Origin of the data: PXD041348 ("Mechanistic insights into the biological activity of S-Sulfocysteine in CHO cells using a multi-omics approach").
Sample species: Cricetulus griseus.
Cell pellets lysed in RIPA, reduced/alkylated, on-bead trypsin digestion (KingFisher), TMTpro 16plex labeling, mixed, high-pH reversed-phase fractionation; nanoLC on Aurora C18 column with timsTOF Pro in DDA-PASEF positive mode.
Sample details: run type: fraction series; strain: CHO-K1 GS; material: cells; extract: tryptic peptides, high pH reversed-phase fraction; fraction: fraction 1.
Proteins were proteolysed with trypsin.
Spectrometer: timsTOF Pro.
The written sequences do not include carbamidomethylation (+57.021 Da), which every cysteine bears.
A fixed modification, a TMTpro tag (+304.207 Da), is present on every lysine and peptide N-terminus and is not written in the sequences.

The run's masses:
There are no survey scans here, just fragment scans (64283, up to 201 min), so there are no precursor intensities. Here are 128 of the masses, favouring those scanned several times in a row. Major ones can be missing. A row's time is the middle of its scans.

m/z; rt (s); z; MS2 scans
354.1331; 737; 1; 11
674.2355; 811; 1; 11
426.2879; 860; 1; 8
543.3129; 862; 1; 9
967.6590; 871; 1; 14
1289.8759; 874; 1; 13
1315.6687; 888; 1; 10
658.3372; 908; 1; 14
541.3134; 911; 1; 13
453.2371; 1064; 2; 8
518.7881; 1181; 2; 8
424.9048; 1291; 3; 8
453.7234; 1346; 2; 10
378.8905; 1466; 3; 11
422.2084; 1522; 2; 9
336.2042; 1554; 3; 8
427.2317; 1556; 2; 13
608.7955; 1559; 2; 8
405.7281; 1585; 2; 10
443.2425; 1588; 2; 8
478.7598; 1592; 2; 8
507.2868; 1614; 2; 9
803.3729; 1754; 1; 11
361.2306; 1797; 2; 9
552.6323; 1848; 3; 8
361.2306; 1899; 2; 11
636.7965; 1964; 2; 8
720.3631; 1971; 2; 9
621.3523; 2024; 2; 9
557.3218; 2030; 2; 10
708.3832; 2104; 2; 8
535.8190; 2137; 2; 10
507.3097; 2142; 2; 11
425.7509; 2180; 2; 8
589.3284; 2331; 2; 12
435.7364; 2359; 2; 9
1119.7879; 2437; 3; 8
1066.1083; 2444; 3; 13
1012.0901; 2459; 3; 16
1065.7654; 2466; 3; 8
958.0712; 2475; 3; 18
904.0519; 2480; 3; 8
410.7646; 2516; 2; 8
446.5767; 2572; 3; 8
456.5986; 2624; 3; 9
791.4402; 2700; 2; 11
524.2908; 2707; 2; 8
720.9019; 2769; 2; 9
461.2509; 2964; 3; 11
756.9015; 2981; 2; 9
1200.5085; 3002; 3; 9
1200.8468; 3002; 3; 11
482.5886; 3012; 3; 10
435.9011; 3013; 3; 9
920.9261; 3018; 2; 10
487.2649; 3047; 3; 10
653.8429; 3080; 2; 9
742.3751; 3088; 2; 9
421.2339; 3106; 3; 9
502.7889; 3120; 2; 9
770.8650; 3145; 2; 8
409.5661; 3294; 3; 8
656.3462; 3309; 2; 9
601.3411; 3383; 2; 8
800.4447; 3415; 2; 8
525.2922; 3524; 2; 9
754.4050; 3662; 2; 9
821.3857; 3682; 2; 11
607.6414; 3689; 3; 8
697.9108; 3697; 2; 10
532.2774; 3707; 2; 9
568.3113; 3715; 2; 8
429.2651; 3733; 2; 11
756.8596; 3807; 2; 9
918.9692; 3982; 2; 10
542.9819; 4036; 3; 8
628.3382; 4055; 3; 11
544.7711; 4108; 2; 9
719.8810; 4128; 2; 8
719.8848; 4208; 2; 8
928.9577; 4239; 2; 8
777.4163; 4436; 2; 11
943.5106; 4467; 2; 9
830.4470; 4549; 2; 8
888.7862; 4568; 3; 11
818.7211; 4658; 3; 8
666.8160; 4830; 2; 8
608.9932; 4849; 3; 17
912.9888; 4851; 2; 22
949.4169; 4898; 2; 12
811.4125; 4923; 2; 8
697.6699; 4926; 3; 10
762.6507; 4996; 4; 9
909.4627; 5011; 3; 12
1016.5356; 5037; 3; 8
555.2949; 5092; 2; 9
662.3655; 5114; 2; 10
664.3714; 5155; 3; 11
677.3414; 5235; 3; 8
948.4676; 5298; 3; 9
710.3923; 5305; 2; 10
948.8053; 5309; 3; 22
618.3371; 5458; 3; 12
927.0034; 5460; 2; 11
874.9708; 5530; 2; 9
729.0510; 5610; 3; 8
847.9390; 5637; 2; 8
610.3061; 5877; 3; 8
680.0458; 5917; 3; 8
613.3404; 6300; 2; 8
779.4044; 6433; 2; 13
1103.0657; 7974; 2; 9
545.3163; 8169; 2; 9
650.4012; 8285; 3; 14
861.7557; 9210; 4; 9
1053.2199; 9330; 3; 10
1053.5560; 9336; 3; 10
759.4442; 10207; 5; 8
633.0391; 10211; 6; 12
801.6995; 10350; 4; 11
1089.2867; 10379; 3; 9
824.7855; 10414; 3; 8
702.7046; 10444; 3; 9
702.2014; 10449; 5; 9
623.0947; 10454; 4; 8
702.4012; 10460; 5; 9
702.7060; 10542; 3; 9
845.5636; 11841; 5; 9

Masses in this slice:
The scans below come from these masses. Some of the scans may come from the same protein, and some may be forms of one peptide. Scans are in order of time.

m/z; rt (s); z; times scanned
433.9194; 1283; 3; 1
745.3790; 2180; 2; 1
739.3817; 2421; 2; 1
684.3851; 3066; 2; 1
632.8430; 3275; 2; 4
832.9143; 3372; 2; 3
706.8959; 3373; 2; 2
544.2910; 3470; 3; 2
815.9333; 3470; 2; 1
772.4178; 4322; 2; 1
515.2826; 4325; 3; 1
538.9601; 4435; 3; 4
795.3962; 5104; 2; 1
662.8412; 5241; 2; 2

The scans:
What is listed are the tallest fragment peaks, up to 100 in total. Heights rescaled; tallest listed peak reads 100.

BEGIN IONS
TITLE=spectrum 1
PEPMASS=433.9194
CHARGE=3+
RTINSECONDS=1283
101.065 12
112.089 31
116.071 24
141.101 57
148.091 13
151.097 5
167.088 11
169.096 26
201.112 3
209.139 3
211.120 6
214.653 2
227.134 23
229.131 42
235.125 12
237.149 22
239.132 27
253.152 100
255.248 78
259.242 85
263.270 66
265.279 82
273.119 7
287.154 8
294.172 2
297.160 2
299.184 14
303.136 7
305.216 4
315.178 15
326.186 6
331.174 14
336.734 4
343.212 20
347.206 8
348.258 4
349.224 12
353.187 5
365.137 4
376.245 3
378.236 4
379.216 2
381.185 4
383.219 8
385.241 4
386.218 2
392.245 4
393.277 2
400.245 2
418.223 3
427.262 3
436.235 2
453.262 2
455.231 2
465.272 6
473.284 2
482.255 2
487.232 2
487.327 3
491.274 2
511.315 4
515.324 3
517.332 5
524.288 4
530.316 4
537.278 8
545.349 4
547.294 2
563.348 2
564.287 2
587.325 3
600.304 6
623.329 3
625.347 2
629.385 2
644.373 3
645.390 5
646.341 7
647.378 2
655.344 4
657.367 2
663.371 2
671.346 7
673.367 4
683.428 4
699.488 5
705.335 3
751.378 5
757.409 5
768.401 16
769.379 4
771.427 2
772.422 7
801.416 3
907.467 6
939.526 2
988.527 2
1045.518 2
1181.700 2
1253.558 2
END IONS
Fragment assignments: 229.131 [y2-NH3], 305.216 [tag ion], 326.186 [y3-NH3], 343.212 [y3], 348.258 [a1], 376.245 [b1], 455.231 [y4-NH3], 515.324 [b2-NH3], 600.304 [y5], 671.346 [y6], 683.428 [b4-NH3], 751.378 [y7-NH3], 768.401 [y7], 907.467 [y8-NH3], 939.526 [b6-H2O]
Best match: ARPAQEPAR
Confidence: high, 90%
Could also be: none close
Source protein: DnaJ heat shock protein family (Hsp40) member B1 (Dnajb1, G3HD21)

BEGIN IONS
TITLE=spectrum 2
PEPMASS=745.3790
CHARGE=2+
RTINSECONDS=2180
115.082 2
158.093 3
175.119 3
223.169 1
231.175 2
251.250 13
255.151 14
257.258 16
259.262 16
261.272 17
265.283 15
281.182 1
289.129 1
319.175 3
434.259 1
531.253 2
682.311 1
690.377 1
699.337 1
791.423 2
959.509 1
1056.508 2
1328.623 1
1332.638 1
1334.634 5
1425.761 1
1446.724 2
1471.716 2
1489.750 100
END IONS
Fragment assignments: 158.093 [y1-NH3], 175.119 [y1], 319.175 [y3], 434.259 [b1], 531.253 [y5], 682.311 [y7-NH3], 690.377 [b4], 699.337 [y7], 791.423 [b5], 959.509 [b7], 1056.508 [y11], 1489.750 [p]
Best match: EQAGTPAPDGSR
Confidence: high, 90%
Could also be: none close
Source protein: LOW QUALITY PROTEIN: junction-mediating and -regulatory protein isoform X2 (Jmy, A0A9J7JGZ9)

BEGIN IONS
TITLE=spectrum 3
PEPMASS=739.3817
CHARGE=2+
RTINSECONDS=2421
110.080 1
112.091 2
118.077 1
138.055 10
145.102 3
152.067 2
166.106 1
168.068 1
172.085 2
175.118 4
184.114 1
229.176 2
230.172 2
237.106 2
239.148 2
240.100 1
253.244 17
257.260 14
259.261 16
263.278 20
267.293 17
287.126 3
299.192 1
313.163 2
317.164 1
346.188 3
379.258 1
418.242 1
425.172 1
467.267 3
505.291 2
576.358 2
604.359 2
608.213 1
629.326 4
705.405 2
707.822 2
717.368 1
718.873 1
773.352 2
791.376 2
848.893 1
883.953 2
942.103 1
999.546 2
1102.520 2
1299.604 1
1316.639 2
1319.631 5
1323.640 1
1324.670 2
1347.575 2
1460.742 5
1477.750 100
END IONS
Fragment assignments: 175.118 [y1], 505.291 [b2], 576.358 [a3], 604.359 [b3], 705.405 [b4], 773.352 [y7], 999.546 [b7-H2O], 1102.520 [y10], 1477.750 [p]
Best match: AEVTPSQDGNR
Confidence: high, 90%
Could also be: none close
Source protein: Kelch-like ECH-associated protein 1 (Keap1, G3H6C2)

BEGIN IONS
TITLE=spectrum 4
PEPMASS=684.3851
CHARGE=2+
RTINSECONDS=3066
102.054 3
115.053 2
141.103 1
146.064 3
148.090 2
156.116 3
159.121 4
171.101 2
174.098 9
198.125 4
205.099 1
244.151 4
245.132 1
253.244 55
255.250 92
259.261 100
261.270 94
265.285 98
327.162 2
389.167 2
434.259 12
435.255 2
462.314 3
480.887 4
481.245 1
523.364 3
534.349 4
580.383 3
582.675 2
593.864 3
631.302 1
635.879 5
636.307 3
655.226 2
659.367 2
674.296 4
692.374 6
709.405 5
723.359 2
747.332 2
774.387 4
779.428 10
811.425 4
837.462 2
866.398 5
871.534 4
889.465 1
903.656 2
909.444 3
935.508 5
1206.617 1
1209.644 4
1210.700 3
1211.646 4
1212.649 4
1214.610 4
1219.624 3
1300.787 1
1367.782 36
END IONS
Fragment assignments: no assignments
Best match: no peptide assigned

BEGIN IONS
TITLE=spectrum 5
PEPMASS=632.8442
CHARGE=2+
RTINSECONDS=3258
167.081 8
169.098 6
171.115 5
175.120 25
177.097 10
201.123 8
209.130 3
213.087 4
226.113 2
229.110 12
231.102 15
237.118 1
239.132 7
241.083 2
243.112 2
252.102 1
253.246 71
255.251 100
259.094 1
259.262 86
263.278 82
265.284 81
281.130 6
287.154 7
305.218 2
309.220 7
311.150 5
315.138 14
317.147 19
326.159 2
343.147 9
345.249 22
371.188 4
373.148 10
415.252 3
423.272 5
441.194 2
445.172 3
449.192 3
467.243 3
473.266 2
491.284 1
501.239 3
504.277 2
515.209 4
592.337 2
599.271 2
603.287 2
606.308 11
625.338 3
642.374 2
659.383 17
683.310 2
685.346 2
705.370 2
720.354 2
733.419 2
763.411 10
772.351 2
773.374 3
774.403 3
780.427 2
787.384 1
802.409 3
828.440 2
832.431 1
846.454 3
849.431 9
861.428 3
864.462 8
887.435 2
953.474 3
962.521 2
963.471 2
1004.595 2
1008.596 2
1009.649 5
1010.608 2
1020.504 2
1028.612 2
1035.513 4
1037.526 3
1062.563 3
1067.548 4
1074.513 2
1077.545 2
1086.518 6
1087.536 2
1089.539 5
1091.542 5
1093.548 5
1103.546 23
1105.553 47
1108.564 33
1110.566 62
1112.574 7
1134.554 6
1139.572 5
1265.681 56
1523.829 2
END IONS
Fragment assignments: 175.120 [y1], 305.218 [tag ion], 473.266 [b2-H2O], 491.284 [b2], 606.308 [b3], 659.383 [y6], 705.370 [b4], 774.403 [y7], 849.431 [b6], 962.521 [b7]
Best match: GEDVSGLQR
Confidence: low, 55%
Could also be: none close
Source protein: Coactosin-like protein (Cotl1, G3GRX4), if the peptide is right

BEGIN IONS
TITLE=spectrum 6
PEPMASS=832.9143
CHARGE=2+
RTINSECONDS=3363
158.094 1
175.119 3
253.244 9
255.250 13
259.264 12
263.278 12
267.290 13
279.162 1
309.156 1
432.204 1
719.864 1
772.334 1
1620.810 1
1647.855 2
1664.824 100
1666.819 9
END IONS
Fragment assignments: 158.094 [y1-NH3], 175.119 [y1], 432.204 [y3], 772.334 [y7], 1664.824 [p]
Best match: SEAVTTPGADCPR
Confidence: high, 85%
Could also be: none close
Source protein: Complement C1r subcomponent-like protein (C1rl, A0A8C2LE47)

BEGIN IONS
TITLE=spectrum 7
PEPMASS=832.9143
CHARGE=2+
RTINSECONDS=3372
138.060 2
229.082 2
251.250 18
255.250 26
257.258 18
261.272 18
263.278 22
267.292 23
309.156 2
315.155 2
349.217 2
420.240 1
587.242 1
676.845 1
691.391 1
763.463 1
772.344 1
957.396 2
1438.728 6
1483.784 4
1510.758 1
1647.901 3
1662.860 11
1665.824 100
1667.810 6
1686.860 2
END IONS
Fragment assignments: 691.391 [b4], 772.344 [y7], 957.396 [y9-NH3]
Best match: SEAVTTPGADCPR
Confidence: low, 60%
Could also be: none close
Source protein: Complement C1r subcomponent-like protein (C1rl, A0A8C2LE47), if the peptide is right

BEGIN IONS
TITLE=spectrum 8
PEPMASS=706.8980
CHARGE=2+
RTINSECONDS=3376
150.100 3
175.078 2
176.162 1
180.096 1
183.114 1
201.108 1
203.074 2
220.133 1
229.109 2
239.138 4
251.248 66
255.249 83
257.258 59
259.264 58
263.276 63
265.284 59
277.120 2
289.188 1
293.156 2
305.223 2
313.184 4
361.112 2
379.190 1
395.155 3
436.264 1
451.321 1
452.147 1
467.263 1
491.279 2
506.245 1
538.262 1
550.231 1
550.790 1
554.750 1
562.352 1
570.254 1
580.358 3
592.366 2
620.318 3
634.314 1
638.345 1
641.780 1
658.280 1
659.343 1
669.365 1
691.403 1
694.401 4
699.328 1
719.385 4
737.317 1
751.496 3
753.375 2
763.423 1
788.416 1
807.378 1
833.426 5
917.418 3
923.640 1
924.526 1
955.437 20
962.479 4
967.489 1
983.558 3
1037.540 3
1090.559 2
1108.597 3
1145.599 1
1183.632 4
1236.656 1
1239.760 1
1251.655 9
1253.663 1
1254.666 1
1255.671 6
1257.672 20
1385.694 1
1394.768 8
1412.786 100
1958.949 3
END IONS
Fragment assignments: 451.321 [y1], 491.279 [b2], 562.352 [y2-H2O], 580.358 [y2], 620.318 [b3], 694.401 [y3], 719.385 [b4], 833.426 [b5], 962.479 [b6], 1037.540 [y6], 1412.786 [p]
Best match: ADEVNEK
Confidence: high, 90%
Could also be: none close
Source protein: Caveolin (Cav1, A0A8C2MM44)

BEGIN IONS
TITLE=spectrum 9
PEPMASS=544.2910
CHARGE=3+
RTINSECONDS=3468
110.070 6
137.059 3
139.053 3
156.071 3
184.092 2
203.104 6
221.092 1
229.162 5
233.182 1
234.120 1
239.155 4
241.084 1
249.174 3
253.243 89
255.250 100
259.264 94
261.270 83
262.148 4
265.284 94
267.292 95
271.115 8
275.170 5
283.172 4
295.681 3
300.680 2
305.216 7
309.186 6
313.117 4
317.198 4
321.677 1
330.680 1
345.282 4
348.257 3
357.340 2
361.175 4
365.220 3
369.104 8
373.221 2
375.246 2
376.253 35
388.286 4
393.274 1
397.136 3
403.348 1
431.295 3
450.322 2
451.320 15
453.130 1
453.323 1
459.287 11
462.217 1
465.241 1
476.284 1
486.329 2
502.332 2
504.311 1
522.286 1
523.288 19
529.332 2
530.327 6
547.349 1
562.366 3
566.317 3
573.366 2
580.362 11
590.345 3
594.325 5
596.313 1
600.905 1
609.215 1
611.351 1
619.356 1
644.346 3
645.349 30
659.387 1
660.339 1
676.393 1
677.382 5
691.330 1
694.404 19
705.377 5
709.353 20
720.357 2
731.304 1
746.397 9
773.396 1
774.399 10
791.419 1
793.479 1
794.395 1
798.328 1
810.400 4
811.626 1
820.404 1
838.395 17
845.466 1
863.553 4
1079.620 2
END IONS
Compared with scan 8, this peptide measures about 218.07 Da heavier. Shared peaks include scan 8's y1, y2 and y3. Moved by the same mass: scan 8's b2 to 709.353 (b4 here), b3 to 838.395 (b5 here).
Fragment assignments: 305.216 [tag ion], 348.257 [a1], 376.253 [b1], 451.320 [y1], 459.287 [b2-CH4SO], 523.288 [b2], 530.327 [b3-CH4SO], 580.362 [y2], 594.325 [b3], 645.349 [b4-CH4SO], 676.393 [y3-H2O], 677.382 [y3-NH3], 694.404 [y3], 709.353 [b4], 774.399 [b5-CH4SO], 793.479 [y4], 810.400 [a5], 838.395 [b5]
Best match: AM(+15.99)ADEVNEK
Confidence: very high, 99%
Could also be: none close
Source protein: Caveolin (Cav1, A0A8C2MM44)

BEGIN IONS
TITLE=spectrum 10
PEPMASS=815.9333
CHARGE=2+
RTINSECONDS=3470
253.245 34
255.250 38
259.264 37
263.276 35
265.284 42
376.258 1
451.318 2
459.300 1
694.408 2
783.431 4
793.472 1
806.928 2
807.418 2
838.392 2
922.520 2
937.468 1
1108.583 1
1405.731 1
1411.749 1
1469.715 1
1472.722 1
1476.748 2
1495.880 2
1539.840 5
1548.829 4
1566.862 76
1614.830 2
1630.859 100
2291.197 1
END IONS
The same neutral mass as scan 9, at another charge and at about the same time. The peaks in common include scan 9's b1, b5, y1, y3 and y4.
Fragment assignments: 376.258 [b1], 451.318 [y1], 694.408 [y3], 793.472 [y4], 806.928 [p-H2O++], 807.418 [p-NH3++], 838.392 [b5], 922.520 [y5], 937.468 [b6], 1108.583 [y7], 1630.859 [p]
Best match: AM(+15.99)ADEVNEK
Confidence: high, 90%
Could also be: none close
Source protein: Caveolin (Cav1, A0A8C2MM44)

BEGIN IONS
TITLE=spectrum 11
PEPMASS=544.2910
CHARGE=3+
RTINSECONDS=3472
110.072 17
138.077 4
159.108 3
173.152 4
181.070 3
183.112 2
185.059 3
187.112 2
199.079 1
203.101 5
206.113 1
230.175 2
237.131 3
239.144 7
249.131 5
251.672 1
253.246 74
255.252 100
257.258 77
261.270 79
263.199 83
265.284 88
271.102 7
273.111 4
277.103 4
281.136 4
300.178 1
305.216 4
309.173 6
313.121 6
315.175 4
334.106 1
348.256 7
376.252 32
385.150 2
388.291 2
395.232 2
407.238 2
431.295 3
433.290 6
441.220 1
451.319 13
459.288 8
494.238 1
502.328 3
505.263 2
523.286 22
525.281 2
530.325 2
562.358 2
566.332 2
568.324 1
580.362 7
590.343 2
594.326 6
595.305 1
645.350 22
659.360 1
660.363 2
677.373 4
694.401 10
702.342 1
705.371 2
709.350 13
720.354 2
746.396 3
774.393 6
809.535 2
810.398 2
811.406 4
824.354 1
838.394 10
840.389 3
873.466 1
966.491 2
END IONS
Same precursor as scan 9 and at about the same time. Recurring here: scan 9's b1, b2, b3, b4, b5, y1, y2 and y3.
Fragment assignments: 305.216 [tag ion], 348.256 [a1], 376.252 [b1], 451.319 [y1], 459.288 [b2-CH4SO], 523.286 [b2], 530.325 [b3-CH4SO], 566.332 [a3], 580.362 [y2], 594.326 [b3], 645.350 [b4-CH4SO], 677.373 [y3-NH3], 694.401 [y3], 709.350 [b4], 774.393 [b5-CH4SO], 810.398 [a5], 838.394 [b5], 873.466 [b6-CH4SO]
Best match: AM(+15.99)ADEVNEK
Confidence: very high, 99%
Could also be: none close
Source protein: Caveolin (Cav1, A0A8C2MM44)

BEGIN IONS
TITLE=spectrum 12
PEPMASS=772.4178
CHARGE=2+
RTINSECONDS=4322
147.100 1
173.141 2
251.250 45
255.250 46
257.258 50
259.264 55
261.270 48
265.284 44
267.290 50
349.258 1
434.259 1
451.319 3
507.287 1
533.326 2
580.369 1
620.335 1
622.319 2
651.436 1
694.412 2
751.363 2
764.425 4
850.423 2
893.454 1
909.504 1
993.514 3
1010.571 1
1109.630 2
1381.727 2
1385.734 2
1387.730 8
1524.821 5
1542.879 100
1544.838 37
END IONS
Relative to scan 8, this peptide measures about 131.04 Da heavier. Recurring here: scan 8's y1, y2 and y3. Moved by the same mass: that scan's b2 to 622.319 (b3 here), b3 to 751.363 (b4 here), b4 to 850.423 (b5 here).
Fragment assignments: 451.319 [y1], 507.287 [b2], 580.369 [y2], 622.319 [b3], 694.412 [y3], 751.363 [b4], 850.423 [b5]
Best match: MADEVNEK
Confidence: high, 90%
Could also be: none close
Source protein: Caveolin (Cav1, A0A8C2MM44)

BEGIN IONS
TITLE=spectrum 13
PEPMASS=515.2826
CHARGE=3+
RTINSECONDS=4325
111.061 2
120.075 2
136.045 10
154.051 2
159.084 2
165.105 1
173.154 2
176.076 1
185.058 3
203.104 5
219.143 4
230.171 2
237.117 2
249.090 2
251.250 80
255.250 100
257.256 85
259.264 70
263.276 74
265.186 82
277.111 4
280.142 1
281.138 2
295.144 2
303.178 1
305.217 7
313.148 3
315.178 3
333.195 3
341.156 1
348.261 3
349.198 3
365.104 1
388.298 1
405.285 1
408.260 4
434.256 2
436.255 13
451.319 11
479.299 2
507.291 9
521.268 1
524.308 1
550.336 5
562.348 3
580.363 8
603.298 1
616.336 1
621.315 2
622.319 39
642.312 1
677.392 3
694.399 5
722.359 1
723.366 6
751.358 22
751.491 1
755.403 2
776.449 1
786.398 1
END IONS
The same neutral mass as scan 12, in a different charge state and at about the same time. Recurring here: scan 12's b2, b3, b4, y1, y2 and y3.
Fragment assignments: 408.260 [a1], 436.255 [b1], 451.319 [y1], 479.299 [a2], 507.291 [b2], 562.348 [y2-H2O], 580.363 [y2], 622.319 [b3], 694.399 [y3], 723.366 [a4], 751.358 [b4], 776.449 [y4-NH3]
Best match: MADEVNEK
Confidence: very high, 99%
Could also be: none close
Source protein: Caveolin (Cav1, A0A8C2MM44)

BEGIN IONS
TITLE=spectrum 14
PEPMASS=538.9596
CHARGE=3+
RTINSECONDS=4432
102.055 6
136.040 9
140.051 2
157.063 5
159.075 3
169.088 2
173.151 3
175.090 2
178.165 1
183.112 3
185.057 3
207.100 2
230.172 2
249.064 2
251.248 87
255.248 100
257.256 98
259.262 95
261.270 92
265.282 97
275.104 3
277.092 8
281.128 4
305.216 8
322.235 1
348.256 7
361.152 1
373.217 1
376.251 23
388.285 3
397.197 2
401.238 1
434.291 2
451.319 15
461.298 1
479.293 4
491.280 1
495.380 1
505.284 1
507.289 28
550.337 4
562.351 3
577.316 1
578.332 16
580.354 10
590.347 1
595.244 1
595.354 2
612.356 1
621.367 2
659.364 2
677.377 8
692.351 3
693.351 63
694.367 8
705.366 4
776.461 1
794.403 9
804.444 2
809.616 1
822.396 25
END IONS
Compared with scan 9, this peptide measures about 15.99 Da lighter. The peaks in common include that scan's b1, y1 and y2. Moved by the same mass: that scan's b2 to 507.289, b3 to 578.332, b4 to 693.351, b5 to 822.396.
Fragment assignments: 102.055 [imm. E], 305.216 [tag ion], 348.256 [a1], 376.251 [b1], 434.291 [y1-NH3], 451.319 [y1], 479.293 [a2], 507.289 [b2], 550.337 [a3], 562.351 [y2-H2O], 578.332 [b3], 580.354 [y2], 677.377 [y3-NH3], 693.351 [b4], 794.403 [a5], 822.396 [b5]
Best match: AMADEVNEK
Confidence: very high, 99%
Could also be: none close
Source protein: Caveolin (Cav1, A0A8C2MM44)

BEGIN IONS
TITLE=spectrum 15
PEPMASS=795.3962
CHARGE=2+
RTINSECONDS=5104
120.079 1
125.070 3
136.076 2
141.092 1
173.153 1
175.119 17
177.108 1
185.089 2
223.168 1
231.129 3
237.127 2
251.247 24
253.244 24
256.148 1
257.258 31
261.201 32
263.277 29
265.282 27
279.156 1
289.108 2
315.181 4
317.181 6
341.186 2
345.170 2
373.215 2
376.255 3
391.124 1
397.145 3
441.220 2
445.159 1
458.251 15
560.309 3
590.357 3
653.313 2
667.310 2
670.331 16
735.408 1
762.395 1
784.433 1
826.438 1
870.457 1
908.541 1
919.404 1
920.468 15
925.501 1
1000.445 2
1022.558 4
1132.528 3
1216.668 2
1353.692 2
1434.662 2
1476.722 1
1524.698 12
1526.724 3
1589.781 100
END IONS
Fragment assignments: 175.119 [y1], 376.255 [b1], 441.220 [y3-NH3], 458.251 [y3], 590.357 [b3], 653.313 [y5-NH3], 670.331 [y5], 920.468 [b7], 1000.445 [y9], 1132.528 [b9], 1589.781 [p]
Best match: AVDSGADPDPWR
Confidence: high, 90%
Could also be: none close
Source protein: G patch domain-containing protein 4 (I79_009596, G3HG77)

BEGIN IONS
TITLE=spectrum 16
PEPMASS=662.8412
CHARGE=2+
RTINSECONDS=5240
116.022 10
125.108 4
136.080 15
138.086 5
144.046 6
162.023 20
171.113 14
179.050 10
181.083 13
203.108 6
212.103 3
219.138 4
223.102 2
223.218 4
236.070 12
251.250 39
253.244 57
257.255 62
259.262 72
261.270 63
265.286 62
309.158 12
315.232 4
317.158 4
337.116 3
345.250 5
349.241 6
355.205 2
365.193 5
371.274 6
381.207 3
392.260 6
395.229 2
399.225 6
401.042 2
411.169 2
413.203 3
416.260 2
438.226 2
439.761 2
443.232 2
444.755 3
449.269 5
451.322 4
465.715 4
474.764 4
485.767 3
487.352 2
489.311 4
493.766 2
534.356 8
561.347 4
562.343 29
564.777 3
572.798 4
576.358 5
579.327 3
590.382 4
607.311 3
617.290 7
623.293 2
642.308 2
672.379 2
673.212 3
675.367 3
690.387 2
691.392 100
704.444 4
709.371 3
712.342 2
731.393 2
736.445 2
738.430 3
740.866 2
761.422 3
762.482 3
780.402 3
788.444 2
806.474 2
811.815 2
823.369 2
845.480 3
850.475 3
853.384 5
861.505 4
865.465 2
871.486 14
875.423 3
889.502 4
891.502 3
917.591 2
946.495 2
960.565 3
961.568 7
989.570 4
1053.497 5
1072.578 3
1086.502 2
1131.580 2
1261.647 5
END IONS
Fragment assignments: 179.050 [y1], 236.070 [y2], 337.116 [y3], 399.225 [internal PTVT], 449.269 [b2], 534.356 [a3], 562.343 [b3], 691.392 [b4], 788.444 [b5], 871.486 [b6-H2O], 889.502 [b6]
Best match: SGLEPTVTGC
Confidence: very high, 99%
Could also be: none close
Source protein: Thioredoxin reductase 2, mitochondrial (I79_009033, G3HEP5)

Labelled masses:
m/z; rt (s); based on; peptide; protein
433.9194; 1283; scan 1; ARPAQEPAR; Dnajb1
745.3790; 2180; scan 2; EQAGTPAPDGSR; Jmy
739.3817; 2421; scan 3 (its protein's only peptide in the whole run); AEVTPSQDGNR; Keap1 (rests on one peptide)
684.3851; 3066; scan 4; unlabelled; -
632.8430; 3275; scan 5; GEDVSGLQR (uncertain); Cotl1, if the peptide is right
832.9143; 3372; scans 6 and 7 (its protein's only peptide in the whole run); SEAVTTPGADCPR; C1rl (rests on one peptide)
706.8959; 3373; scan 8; ADEVNEK; Cav1
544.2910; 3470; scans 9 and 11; AM(+15.99)ADEVNEK; Cav1
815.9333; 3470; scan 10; AM(+15.99)ADEVNEK; Cav1
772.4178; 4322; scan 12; MADEVNEK; Cav1
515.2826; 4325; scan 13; MADEVNEK; Cav1
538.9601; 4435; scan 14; AMADEVNEK; Cav1
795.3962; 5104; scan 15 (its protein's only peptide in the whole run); AVDSGADPDPWR; G patch domain-containing protein 4 (G3HG77) (rests on one peptide)
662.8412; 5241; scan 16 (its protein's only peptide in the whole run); SGLEPTVTGC; Thioredoxin reductase 2, mitochondrial (G3HEP5) (rests on one peptide)

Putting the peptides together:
- Scans 8, 9, 10, 11, 12, 13 and 14: 3 peptides of Caveolin (Cav1, A0A8C2MM44). These scans cover residues 31-39 of its 178 residues.